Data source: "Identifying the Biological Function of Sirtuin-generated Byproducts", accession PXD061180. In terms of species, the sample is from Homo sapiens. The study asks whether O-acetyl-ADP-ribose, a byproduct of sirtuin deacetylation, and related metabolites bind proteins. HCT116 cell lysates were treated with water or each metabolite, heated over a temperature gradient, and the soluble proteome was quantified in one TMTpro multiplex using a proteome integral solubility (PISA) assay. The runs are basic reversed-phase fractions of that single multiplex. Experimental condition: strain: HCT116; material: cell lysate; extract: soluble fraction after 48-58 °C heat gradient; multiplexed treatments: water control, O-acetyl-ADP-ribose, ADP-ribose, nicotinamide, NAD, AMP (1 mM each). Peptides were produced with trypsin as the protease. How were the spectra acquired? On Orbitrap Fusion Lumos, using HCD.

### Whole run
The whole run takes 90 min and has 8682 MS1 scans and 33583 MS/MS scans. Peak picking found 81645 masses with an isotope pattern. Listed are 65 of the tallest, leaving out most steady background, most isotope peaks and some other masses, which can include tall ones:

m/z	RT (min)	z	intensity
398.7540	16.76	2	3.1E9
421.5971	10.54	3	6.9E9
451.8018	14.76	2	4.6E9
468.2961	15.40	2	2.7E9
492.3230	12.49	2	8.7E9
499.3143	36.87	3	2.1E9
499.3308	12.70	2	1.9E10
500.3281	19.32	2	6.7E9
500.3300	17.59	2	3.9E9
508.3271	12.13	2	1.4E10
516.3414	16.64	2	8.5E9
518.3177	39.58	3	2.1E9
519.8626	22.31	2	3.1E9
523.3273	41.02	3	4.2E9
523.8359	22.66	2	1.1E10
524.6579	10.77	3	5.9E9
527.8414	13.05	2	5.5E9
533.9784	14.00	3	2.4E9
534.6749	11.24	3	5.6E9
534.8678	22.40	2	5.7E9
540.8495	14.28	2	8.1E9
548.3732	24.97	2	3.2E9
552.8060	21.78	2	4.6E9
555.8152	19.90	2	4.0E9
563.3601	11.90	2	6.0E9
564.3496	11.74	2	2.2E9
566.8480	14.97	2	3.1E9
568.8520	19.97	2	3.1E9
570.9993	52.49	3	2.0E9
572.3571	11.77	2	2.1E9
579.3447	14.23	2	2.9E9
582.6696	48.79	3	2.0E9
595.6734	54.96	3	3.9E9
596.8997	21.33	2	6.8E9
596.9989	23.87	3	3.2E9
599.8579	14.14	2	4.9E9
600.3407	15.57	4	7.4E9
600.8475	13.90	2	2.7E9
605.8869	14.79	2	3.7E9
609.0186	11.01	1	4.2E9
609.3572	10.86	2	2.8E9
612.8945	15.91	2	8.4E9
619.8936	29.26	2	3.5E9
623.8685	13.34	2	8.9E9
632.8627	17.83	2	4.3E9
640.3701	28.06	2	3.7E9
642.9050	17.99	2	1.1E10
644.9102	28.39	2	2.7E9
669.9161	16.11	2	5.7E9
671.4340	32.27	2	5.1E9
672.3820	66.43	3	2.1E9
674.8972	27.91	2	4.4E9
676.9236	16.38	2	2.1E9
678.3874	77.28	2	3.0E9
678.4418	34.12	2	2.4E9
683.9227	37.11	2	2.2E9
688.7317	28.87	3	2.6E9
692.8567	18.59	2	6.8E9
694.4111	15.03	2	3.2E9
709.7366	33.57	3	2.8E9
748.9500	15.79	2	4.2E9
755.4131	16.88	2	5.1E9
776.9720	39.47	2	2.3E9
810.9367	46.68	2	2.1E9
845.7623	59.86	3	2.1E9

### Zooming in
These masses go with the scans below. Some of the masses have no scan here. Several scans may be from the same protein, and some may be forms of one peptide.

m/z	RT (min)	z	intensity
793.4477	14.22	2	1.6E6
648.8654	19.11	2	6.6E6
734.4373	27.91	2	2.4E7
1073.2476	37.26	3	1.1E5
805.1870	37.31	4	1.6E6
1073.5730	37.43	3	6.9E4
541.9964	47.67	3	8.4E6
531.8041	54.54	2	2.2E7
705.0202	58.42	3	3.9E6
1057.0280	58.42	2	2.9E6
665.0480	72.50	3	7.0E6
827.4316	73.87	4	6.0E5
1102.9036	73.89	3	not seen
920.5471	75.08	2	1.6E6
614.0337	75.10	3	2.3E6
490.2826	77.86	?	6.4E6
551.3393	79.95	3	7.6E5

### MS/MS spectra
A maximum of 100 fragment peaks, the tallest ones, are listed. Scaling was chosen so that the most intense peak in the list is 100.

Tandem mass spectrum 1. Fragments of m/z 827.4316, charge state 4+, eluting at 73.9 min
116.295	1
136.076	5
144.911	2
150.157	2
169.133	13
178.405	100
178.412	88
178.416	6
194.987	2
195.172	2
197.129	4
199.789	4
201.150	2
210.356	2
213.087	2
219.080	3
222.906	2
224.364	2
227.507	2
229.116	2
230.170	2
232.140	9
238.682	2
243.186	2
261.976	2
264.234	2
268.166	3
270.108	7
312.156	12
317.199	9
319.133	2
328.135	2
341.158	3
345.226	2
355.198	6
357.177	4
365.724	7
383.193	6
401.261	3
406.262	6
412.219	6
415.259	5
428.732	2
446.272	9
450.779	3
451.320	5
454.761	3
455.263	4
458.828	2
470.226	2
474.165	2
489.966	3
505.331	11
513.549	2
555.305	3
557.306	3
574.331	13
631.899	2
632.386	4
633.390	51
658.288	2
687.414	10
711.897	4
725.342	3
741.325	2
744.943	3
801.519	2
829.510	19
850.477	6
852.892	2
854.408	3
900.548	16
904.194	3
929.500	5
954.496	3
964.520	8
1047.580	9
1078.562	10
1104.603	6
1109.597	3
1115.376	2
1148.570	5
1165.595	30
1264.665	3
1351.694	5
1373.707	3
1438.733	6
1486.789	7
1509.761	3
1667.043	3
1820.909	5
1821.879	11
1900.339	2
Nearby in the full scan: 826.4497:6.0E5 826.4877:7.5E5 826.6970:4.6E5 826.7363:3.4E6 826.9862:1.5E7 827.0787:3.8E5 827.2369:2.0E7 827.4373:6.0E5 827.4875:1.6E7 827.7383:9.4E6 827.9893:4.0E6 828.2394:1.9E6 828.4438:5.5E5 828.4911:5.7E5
Matches:
1. [TMTpro]-TVQPVAM[Oxidation]GPDGLPVDASSVSNNYIQTLGR: 0.99
Peaks accounted for: 136.076 immonium Y, 232.140 y2, 268.166 internal-PVA, 270.108 internal-GPD, 312.156 internal-PVD, 345.226 y3, 383.193 internal-PDGL, 406.262 b1, 446.272 y4, 470.226 internal-PVDAS, 505.331 b2, 557.306 y5-NH3, 574.331 y5, 633.390 b3, 687.414 y6, 801.519 a5, 829.510 b5, 850.477 y7, 900.548 b6, 964.520 y8, 1047.580 b7, 1078.562 y9, 1104.603 b8, 1148.570 y10-NH3, 1165.595 y10, 1264.665 y11, 1351.694 y12, 1373.707 b11, 1438.733 y13, 1486.789 b12, 1509.761 y14, 1820.909 y17

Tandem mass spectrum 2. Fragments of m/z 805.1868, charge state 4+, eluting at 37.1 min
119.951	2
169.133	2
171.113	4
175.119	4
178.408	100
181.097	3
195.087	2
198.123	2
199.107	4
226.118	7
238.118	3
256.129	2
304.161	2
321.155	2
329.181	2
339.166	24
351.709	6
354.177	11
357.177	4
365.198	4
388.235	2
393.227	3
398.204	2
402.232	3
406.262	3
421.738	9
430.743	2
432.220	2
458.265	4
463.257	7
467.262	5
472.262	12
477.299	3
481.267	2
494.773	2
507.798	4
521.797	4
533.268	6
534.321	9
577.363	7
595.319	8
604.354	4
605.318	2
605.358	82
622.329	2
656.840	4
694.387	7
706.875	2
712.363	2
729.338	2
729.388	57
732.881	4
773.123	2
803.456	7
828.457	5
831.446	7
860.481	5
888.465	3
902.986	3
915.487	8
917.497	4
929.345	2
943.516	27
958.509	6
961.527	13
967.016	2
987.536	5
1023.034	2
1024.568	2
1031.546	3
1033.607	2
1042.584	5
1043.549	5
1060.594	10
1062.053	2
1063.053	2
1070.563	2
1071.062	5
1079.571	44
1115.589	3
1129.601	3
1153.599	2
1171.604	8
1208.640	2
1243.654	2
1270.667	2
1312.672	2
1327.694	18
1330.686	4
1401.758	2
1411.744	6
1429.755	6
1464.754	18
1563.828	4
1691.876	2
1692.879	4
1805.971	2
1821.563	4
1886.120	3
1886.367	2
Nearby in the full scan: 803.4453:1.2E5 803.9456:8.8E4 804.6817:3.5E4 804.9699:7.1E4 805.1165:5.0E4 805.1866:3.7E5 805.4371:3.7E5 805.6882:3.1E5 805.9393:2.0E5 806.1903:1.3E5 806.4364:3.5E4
Matches:
1. [TMTpro]-TAGAPTGTVPQQLQVHGVQQSVPVTQER: 0.99
Peaks accounted for: 171.113 internal-PT-CO, 175.119 y1, 181.097 internal-PT-H2O, 195.087 internal-HG, 198.123 internal-PQ-CO, 199.107 internal-PT, 226.118 internal-PQ, 238.118 internal-PTG-H2O, 256.129 internal-PTG, 304.161 y2, 329.181 internal-VTQ, 354.177 internal-PQQ, 357.177 internal-PTGT, 365.198 y6²⁺, 393.227 internal-VHGV, 406.262 b1, 432.220 y3, 467.262 internal-PQQL, 477.299 b2, 533.268 y4, 534.321 b3, 577.363 a4, 595.319 internal-PQQLQ, 605.358 b4, 694.387 internal-PQQLQV, 712.363 y6-NH3, 729.388 y6, 732.881 y13²⁺, 803.456 b6, 828.457 y7, 860.481 b7, 902.986 y16²⁺, 915.487 y8, 943.516 b8-H2O, 958.509 y17-NH3²⁺, 961.527 b8, 967.016 y17²⁺, 1042.584 b9-H2O, 1043.549 y9, 1060.594 b9, 1070.563 y19-H2O²⁺, 1071.062 y19-NH3²⁺, 1079.571 y19²⁺, 1153.599 y10-H2O, 1171.604 y10, 1270.667 y11, 1327.694 y12, 1464.754 y13, 1563.828 y14, 1691.876 y15, 1692.879 y15 isotope

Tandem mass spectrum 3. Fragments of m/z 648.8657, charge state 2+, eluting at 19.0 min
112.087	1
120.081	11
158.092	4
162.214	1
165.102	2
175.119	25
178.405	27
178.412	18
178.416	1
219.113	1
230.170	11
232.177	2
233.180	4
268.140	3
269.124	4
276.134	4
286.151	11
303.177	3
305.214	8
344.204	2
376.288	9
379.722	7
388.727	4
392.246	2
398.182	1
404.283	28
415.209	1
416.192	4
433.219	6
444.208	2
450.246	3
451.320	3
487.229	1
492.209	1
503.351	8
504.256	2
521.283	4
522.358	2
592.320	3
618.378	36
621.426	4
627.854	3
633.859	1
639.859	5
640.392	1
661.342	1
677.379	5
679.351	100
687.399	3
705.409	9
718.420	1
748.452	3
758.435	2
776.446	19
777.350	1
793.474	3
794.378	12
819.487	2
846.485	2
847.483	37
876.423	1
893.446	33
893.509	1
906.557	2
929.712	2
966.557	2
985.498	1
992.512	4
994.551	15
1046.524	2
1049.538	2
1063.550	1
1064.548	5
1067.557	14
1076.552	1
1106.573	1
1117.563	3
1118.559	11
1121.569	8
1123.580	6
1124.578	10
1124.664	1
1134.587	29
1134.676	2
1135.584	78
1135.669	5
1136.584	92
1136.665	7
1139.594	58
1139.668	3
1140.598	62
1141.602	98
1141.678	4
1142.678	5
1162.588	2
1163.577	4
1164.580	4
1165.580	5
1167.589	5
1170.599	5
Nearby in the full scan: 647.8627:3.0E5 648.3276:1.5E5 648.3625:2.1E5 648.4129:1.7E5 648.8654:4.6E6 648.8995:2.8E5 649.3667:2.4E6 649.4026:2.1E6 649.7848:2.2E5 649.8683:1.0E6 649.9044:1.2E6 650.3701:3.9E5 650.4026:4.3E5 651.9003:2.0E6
Matches:
1. [TMTpro]-VVDSAAFQR: 0.99
Peaks accounted for: 112.087 immonium R-NH3, 120.081 immonium F, 158.092 y1-NH3, 175.119 y1, 286.151 y2-NH3, 303.177 y2, 305.214 whole tag, 376.288 a1, 404.283 b1, 433.219 y3-NH3, 450.246 y3, 503.351 b2, 504.256 y4-NH3, 521.283 y4, 592.320 y5, 618.378 b3, 639.859 parent-H2O²⁺, 661.342 y6-H2O, 679.351 y6, 687.399 b4-H2O, 705.409 b4, 748.452 a5, 758.435 b5-H2O, 776.446 b5, 777.350 y7-NH3, 794.378 y7, 819.487 a6, 847.483 b6, 876.423 y8-NH3, 893.446 y8, 966.557 a7, 994.551 b7

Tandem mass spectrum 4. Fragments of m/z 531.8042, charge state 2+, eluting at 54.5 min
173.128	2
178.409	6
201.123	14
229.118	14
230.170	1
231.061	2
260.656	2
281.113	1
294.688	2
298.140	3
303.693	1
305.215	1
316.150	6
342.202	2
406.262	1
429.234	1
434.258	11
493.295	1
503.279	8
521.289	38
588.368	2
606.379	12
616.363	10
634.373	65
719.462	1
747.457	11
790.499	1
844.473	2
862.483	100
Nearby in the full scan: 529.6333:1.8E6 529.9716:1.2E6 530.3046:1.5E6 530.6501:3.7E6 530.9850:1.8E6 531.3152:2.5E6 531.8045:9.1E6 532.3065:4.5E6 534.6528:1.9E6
Matches: unidentified

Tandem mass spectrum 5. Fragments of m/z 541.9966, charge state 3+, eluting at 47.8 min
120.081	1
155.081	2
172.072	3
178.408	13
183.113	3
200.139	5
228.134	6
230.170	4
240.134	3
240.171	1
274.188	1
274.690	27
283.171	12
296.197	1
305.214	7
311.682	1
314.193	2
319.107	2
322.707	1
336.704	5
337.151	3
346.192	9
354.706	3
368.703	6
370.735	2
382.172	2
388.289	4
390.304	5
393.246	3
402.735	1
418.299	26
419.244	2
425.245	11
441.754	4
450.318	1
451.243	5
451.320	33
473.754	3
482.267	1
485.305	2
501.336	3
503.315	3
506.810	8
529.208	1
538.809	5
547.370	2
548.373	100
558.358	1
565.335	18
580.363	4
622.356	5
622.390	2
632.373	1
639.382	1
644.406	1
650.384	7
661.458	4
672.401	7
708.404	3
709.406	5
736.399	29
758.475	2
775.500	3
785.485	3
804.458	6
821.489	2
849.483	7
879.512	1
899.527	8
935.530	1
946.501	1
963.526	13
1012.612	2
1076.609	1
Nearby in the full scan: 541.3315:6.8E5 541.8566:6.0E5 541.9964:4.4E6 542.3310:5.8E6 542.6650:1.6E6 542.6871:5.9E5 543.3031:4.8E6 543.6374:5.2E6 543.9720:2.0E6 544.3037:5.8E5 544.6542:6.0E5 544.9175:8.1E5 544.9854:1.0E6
Matches:
1. [TMTpro]-IM[Oxidation]GNLNLPK[TMTpro]: 0.99
Peaks accounted for: 172.072 internal-GN, 200.139 internal-NL-CO, 228.134 internal-NL, 274.690 y2²⁺, 305.214 whole tag, 319.107 internal-M[Oxidation]GN, 390.304 a1, 418.299 b1, 451.320 y1, 501.336 b2-CH4SO, 548.373 y2, 558.358 b3-CH4SO, 565.335 b2, 622.356 b3, 661.458 y3, 672.401 b4-CH4SO, 708.404 a4, 736.399 b4, 758.475 y4-NH3, 775.500 y4, 785.485 b5-CH4SO, 821.489 a5, 849.483 b5, 899.527 b6-CH4SO, 935.530 a6, 946.501 b6-NH3, 963.526 b6, 1012.612 b7-CH4SO, 1076.609 b7

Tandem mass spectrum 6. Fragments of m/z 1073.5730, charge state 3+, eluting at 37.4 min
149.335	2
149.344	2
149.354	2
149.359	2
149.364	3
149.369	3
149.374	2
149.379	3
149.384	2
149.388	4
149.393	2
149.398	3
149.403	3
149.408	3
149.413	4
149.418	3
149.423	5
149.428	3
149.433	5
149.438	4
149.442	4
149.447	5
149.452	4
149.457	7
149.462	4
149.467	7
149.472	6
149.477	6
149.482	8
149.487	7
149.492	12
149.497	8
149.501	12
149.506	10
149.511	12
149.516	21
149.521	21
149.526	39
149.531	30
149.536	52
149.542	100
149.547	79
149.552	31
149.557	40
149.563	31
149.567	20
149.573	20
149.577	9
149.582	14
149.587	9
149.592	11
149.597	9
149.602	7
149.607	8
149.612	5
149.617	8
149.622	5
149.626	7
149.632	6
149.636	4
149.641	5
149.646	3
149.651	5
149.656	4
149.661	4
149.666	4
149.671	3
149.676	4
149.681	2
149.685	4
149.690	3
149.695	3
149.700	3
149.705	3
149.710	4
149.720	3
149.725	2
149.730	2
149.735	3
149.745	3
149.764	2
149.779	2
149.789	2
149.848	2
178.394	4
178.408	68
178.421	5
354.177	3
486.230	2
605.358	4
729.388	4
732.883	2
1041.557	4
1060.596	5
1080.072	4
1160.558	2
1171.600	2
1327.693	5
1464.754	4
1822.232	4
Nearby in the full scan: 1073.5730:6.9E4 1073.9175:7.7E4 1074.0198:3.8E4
Matches:
1. [TMTpro]-TAGAPTGTVPQQLQ[Deamidated]VHGVQQSVPVTQER: 0.15
2. [TMTpro]-TAGAPTGTVPQ[Deamidated]QLQVHGVQQSVPVTQER: 0.10
3. [TMTpro]-TAGAPTGTVPQQ[Deamidated]LQVHGVQQSVPVTQER: 0.10
Peaks accounted for (top candidate): 605.358 b4, 729.388 y6, 732.883 y13²⁺, 1060.596 b9, 1080.072 y19²⁺, 1171.600 y10, 1327.693 y12, 1464.754 y13

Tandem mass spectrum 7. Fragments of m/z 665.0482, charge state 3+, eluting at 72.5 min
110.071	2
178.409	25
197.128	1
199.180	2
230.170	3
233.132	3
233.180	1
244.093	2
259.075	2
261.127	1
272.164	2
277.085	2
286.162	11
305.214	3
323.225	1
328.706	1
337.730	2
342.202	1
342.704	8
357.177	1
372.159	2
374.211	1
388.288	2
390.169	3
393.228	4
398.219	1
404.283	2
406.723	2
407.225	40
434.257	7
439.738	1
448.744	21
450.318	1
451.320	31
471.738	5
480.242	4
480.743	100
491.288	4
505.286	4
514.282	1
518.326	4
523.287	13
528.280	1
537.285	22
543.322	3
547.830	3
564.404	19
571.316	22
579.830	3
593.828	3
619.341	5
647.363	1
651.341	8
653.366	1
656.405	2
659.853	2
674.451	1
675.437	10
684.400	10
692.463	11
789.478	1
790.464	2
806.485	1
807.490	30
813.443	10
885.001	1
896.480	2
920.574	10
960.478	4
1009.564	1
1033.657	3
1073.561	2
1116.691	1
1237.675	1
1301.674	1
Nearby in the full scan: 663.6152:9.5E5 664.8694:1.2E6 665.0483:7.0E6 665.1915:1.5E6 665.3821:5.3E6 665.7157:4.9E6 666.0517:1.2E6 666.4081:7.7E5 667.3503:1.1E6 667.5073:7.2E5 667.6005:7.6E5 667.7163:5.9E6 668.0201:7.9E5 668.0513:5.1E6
Matches:
1. [TMTpro]-EHLEM[Oxidation]LIDQLK[TMTpro]: 0.99
Peaks accounted for: 110.071 immonium H, 233.132 internal-M[Oxidation]L-CO, 244.093 internal-DQ, 259.075 internal-EM[Oxidation]-H2O, 261.127 internal-M[Oxidation]L, 277.085 internal-EM[Oxidation], 286.162 b2²⁺, 305.214 whole tag, 342.202 internal-LID, 342.704 b3²⁺, 357.177 internal-IDQ, 372.159 internal-LEM[Oxidation]-H2O, 374.211 internal-M[Oxidation]LI, 390.169 internal-LEM[Oxidation], 398.219 b4-H2O²⁺, 407.225 b4²⁺, 434.257 b1, 451.320 y1, 471.738 b5-H2O²⁺, 480.743 b5²⁺, 528.280 b6-H2O²⁺, 537.285 b6²⁺, 543.322 a2, 564.404 y2, 571.316 b2, 593.828 b7²⁺, 651.341 b8²⁺, 656.405 a3, 674.451 y3-H2O, 675.437 y3-NH3, 684.400 b3, 692.463 y3, 789.478 y4-H2O, 790.464 y4-NH3, 807.490 y4, 813.443 b4, 896.480 b5-CH4SO, 920.574 y5, 960.478 b5, 1009.564 b6-CH4SO, 1033.657 y6, 1073.561 b6, 1116.691 y7-CH4SO, 1237.675 b8-CH4SO, 1301.674 b8

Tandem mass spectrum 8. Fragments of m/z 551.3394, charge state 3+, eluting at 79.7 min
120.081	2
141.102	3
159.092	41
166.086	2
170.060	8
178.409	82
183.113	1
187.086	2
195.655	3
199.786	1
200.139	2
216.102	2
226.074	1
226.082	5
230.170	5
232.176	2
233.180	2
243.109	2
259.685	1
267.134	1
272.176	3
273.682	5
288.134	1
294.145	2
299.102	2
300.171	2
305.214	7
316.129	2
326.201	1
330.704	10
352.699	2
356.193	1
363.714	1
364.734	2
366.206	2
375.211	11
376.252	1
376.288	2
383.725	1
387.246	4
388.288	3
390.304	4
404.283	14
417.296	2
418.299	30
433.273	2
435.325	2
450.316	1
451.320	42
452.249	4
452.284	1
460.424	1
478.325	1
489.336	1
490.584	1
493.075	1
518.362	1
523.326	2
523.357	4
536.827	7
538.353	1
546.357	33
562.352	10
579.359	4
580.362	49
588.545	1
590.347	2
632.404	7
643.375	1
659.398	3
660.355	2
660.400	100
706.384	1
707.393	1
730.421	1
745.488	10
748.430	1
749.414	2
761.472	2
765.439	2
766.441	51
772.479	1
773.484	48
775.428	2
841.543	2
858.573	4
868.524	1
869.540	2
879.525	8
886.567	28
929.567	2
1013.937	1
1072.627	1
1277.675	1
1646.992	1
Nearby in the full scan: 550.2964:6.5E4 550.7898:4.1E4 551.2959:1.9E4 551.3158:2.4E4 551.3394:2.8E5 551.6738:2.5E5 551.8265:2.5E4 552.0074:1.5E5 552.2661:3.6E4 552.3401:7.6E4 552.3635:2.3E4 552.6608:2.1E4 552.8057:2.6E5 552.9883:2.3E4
Matches:
1. [TMTpro]-IQNLLWEK[TMTpro]: 0.99
Peaks accounted for: 159.092 immonium W, 243.109 internal-QN, 272.176 internal-LW-CO, 288.134 internal-WE-CO, 300.171 internal-LW, 305.214 whole tag, 316.129 internal-WE, 356.193 internal-QNL, 375.211 y3-NH3²⁺, 383.725 y3²⁺, 390.304 a1, 418.299 b1, 451.320 y1, 518.362 a2, 546.357 b2, 562.352 y2-H2O, 580.362 y2, 632.404 a3, 643.375 b3-NH3, 660.400 b3, 745.488 a4, 748.430 y3-H2O, 749.414 y3-NH3, 766.441 y3, 773.484 b4, 858.573 a5, 869.540 b5-NH3, 879.525 y4, 886.567 b5

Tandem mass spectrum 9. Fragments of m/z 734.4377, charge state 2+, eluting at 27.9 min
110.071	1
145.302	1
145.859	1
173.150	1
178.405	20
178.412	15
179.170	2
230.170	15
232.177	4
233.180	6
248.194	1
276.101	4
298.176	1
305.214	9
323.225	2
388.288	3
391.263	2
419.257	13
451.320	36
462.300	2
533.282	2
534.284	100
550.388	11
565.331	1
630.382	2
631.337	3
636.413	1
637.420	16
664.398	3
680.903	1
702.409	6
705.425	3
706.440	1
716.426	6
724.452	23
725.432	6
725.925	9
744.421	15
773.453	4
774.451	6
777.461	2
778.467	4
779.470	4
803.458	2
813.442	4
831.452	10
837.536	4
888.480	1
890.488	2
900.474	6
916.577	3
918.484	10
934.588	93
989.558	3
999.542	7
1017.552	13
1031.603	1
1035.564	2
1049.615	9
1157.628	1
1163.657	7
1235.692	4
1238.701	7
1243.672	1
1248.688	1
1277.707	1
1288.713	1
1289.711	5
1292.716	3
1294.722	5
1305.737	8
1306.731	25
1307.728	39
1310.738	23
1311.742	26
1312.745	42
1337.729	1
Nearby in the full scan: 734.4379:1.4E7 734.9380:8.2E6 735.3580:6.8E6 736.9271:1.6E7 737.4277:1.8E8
Matches:
1. [TMTpro]-NDPLSSVK[TMTpro]: 0.99
Peaks accounted for: 298.176 internal-PLS, 305.214 whole tag, 391.263 a1, 419.257 b1, 451.320 y1, 534.284 b2, 550.388 y2, 631.337 b3, 637.420 y3, 706.440 y4-H2O, 716.426 a4, 724.452 y4, 725.432 parent-H2O²⁺, 725.925 parent-NH3²⁺, 744.421 b4, 803.458 a5, 813.442 b5-H2O, 831.452 b5, 837.536 y5, 890.488 a6, 900.474 b6-H2O, 916.577 y6-H2O, 918.484 b6, 934.588 y6, 989.558 a7, 999.542 b7-H2O, 1017.552 b7, 1031.603 y7-H2O, 1049.615 y7

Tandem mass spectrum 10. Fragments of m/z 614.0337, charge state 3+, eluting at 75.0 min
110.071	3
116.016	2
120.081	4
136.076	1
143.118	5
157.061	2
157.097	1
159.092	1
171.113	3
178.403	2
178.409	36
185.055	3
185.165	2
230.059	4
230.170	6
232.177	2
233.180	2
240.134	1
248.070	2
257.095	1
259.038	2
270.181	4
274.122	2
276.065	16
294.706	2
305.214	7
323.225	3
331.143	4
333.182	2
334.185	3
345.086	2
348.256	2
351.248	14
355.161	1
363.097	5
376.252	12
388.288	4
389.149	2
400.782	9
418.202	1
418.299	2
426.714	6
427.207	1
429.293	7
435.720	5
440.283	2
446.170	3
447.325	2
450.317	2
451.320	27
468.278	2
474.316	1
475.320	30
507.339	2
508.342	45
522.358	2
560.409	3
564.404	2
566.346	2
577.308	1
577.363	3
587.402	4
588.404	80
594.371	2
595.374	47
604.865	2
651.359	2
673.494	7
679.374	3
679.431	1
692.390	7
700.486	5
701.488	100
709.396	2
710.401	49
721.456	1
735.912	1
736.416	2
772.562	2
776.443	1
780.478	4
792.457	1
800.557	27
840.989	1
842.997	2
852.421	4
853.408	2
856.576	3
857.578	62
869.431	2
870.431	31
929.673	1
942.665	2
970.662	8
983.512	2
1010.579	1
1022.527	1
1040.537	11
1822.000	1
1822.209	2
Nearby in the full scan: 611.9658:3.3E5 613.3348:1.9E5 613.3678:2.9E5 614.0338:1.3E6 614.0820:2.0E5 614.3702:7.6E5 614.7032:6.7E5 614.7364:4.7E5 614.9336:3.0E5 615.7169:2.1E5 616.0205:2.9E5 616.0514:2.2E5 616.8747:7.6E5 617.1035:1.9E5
Matches:
1. [TMTpro]-AVLLVGLC[Carbamidomethyl]DSGK[TMTpro]: 0.99
Peaks accounted for: 143.118 internal-GL-CO, 157.097 internal-VG, 171.113 internal-GL, 248.070 internal-C[Carbamidomethyl]D-CO, 270.181 internal-LVG, 274.122 internal-LC[Carbamidomethyl], 276.065 internal-C[Carbamidomethyl]D, 305.214 whole tag, 331.143 internal-GLC[Carbamidomethyl], 345.086 internal-C[Carbamidomethyl]DS-H2O, 348.256 a1, 363.097 internal-C[Carbamidomethyl]DS, 376.252 b1, 389.149 internal-LC[Carbamidomethyl]D, 426.714 y5-H2O²⁺, 427.207 y5-NH3²⁺, 435.720 y5²⁺, 446.170 internal-GLC[Carbamidomethyl]D, 447.325 a2, 451.320 y1, 475.320 b2, 508.342 y2, 560.409 a3, 577.363 y3-H2O, 588.404 b3, 595.374 y3, 673.494 a4, 692.390 y4-H2O, 701.488 b4, 710.401 y4, 772.562 a5, 800.557 b5, 852.421 y5-H2O, 853.408 y5-NH3, 857.578 b6, 870.431 y5, 942.665 a7, 970.662 b7, 983.512 y6, 1022.527 y7-H2O, 1040.537 y7

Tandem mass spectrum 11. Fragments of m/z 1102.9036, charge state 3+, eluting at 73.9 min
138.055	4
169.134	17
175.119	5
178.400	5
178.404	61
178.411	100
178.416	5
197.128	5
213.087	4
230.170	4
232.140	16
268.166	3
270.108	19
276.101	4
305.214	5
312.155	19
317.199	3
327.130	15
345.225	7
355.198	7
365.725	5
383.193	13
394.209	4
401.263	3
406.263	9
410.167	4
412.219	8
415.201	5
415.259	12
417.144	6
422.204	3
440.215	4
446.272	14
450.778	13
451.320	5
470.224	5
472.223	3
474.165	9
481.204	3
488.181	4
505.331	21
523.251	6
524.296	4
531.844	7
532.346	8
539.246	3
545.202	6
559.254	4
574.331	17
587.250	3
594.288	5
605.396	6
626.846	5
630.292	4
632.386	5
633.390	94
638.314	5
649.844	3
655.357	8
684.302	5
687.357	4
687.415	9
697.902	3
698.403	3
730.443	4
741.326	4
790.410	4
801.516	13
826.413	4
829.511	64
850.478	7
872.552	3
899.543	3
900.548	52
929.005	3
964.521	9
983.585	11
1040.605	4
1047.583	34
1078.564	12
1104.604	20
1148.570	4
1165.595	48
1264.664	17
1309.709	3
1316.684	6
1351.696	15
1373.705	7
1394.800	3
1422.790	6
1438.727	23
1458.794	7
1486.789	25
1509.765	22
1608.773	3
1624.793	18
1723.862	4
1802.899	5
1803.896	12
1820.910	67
The same neutral mass as scan 1, at another charge and at about the same time. Recurring here: scan 1's y8, y9, y10, y11, y12, y13, y14 and y17.
Matches:
1. [TMTpro]-TVQPVAM[Oxidation]GPDGLPVDASSVSNNYIQTLGR: 0.99
Peaks accounted for: 169.134 internal-PV-CO, 175.119 y1, 197.128 internal-PV, 213.087 internal-PD, 232.140 y2, 268.166 internal-PVA, 270.108 internal-GPD, 276.101 internal-AM[Oxidation]G, 305.214 whole tag, 312.155 internal-PVD, 327.130 internal-GPDG, 345.225 y3, 383.193 internal-PDGL, 406.263 b1, 415.201 internal-PVAM[Oxidation], 417.144 internal-M[Oxidation]GPD, 446.272 y4, 470.224 internal-PVDAS, 472.223 internal-PVAM[Oxidation]G, 505.331 b2, 574.331 y5, 605.396 a3, 633.390 b3, 687.415 y6, 730.443 b4, 801.516 a5, 829.511 b5, 850.478 y7, 872.552 a6, 900.548 b6, 964.521 y8, 983.585 b7-CH4SO, 1040.605 b8-CH4SO, 1047.583 b7, 1078.564 y9, 1104.604 b8, 1148.570 y10-NH3, 1165.595 y10, 1264.664 y11, 1309.709 b11-CH4SO, 1316.684 b10, 1351.696 y12, 1373.705 b11, 1422.790 b12-CH4SO, 1438.727 y13, 1458.794 a12, 1486.789 b12, 1509.765 y14, 1624.793 y15, 1723.862 y16, 1802.899 y17-H2O, 1803.896 y17-NH3, 1820.910 y17

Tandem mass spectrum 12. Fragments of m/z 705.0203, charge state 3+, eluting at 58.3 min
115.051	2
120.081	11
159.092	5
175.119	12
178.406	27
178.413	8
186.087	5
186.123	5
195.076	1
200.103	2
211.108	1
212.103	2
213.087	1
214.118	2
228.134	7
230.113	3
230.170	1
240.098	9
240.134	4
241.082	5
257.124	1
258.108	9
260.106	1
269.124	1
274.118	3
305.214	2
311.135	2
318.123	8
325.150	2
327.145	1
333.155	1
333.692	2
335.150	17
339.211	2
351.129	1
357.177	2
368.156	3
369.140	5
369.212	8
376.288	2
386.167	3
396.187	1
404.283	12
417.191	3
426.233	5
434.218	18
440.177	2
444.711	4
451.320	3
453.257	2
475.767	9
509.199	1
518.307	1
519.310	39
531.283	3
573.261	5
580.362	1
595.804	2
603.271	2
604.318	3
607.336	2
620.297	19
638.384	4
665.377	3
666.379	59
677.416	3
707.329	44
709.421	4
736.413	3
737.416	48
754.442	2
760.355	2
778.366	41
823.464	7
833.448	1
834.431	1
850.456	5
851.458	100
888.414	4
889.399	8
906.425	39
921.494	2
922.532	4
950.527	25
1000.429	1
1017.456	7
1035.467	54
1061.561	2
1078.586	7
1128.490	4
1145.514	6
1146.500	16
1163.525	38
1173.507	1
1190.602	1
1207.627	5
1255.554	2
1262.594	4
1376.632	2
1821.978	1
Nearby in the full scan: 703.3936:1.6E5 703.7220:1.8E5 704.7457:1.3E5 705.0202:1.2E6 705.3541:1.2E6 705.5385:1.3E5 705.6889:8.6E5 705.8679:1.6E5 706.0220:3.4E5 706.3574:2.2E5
Matches:
1. [TMTpro]-VDFANVQEQASWVC[Carbamidomethyl]R: 0.99
Peaks accounted for: 120.081 immonium F, 159.092 immonium W, 175.119 y1, 186.087 internal-AN, 186.123 internal-NV-CO, 200.103 internal-QA, 214.118 internal-NV, 228.134 internal-VQ, 230.113 internal-QE-CO, 240.098 internal-QE-H2O, 258.108 internal-QE, 260.106 internal-VC[Carbamidomethyl], 274.118 internal-SW, 305.214 whole tag, 318.123 y2-NH3, 333.155 internal-FAN, 335.150 y2, 357.177 internal-VQE, 368.156 internal-QEQ-H2O, 376.288 a1, 386.167 internal-QEQ, 404.283 b1, 417.191 y3-NH3, 434.218 y3, 444.711 y7-H2O²⁺, 519.310 b2, 573.261 y9-H2O²⁺, 603.271 y4-NH3, 620.297 y4, 638.384 a3, 666.379 b3, 707.329 y5, 709.421 a4, 737.416 b4, 760.355 y6-H2O, 778.366 y6, 823.464 a5, 833.448 b5-H2O, 834.431 b5-NH3, 851.458 b5, 888.414 y7-H2O, 889.399 y7-NH3, 906.425 y7, 922.532 a6, 950.527 b6, 1017.456 y8-H2O, 1035.467 y8, 1061.561 b7-NH3, 1078.586 b7, 1145.514 y9-H2O, 1146.500 y9-NH3, 1163.525 y9, 1190.602 b8-NH3, 1207.627 b8, 1262.594 y10, 1376.632 y11

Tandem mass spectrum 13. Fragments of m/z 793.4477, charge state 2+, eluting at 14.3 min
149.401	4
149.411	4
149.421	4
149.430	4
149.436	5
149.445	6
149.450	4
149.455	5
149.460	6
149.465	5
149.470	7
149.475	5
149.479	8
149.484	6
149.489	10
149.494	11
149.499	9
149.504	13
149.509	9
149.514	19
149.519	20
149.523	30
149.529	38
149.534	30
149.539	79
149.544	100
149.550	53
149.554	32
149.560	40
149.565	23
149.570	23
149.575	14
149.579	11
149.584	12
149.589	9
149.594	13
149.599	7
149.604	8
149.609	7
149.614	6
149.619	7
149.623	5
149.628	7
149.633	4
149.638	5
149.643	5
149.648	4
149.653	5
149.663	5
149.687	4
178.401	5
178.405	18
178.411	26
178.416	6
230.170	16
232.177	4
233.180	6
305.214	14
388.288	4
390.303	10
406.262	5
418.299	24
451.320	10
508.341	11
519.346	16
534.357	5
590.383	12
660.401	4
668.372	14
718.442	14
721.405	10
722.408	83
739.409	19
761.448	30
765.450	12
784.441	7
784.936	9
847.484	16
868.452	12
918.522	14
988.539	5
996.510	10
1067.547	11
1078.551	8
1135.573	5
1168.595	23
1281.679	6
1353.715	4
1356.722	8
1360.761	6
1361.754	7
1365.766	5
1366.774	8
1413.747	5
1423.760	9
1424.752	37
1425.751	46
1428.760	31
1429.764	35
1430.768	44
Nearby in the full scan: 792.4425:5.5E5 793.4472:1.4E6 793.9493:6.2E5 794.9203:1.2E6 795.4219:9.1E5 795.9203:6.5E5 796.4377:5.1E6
Matches:
1. [TMTpro]-LTAQEAC[Carbamidomethyl]GK[TMTpro]: 0.99
Peaks accounted for: 305.214 whole tag, 390.303 a1, 418.299 b1, 451.320 y1, 508.341 y2, 519.346 b2, 590.383 b3, 668.372 y3, 718.442 b4, 739.409 y4, 784.441 parent-H2O²⁺, 784.936 parent-NH3²⁺, 847.484 b5, 868.452 y5, 918.522 b6, 996.510 y6, 1067.547 y7, 1078.551 b7, 1135.573 b8, 1168.595 y8

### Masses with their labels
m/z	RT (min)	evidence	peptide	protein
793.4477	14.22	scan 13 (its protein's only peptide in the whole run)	[TMTpro]-LTAQEAC[Carbamidomethyl]GK[TMTpro]	CDYL (rests on one peptide)
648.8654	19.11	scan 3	[TMTpro]-VVDSAAFQR	SRPRB
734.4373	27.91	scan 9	[TMTpro]-NDPLSSVK[TMTpro]	GCC2
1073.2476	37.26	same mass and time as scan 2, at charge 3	[TMTpro]-TAGAPTGTVPQQLQVHGVQQSVPVTQER	RFX1
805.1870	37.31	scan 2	[TMTpro]-TAGAPTGTVPQQLQVHGVQQSVPVTQER	RFX1
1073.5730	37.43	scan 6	[TMTpro]-TAGAPTGTVPQQLQ[Deamidated]VHGVQQSVPVTQER (only a guess)	RFX1, if the peptide is right
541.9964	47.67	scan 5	[TMTpro]-IM[Oxidation]GNLNLPK[TMTpro]	ETHE1
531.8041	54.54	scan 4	unlabelled	-
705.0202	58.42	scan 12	[TMTpro]-VDFANVQEQASWVC[Carbamidomethyl]R	RFX1
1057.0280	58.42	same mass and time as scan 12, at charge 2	[TMTpro]-VDFANVQEQASWVC[Carbamidomethyl]R	RFX1
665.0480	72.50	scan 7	[TMTpro]-EHLEM[Oxidation]LIDQLK[TMTpro]	GCC2
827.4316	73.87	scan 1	[TMTpro]-TVQPVAM[Oxidation]GPDGLPVDASSVSNNYIQTLGR	CTNND1
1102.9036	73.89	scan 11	[TMTpro]-TVQPVAM[Oxidation]GPDGLPVDASSVSNNYIQTLGR	CTNND1
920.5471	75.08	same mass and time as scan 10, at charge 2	[TMTpro]-AVLLVGLC[Carbamidomethyl]DSGK[TMTpro]	SRPRB
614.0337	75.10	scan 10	[TMTpro]-AVLLVGLC[Carbamidomethyl]DSGK[TMTpro]	SRPRB
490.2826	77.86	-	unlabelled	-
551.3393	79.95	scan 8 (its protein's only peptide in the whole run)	[TMTpro]-IQNLLWEK[TMTpro]	ZNG1E (or a close relative) (rests on one peptide)

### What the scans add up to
- Scans 2 and 12: 2 peptides of MHC class II regulatory factor RFX1 (RFX1, P22670). These scans cover residues 220-247 and 781-795 of its 979 residues. Scan 6 may belong here too.
- Scans 3 and 10: 2 peptides of Signal recognition particle receptor subunit beta (SRPRB, Q9Y5M8). These scans cover residues 66-77 and 142-150 of its 271 residues.
- Scans 7 and 9: 2 peptides of GRIP and coiled-coil domain-containing protein 2 (GCC2, Q8IWJ2). These scans cover residues 940-947 and 1352-1362 of its 1684 residues.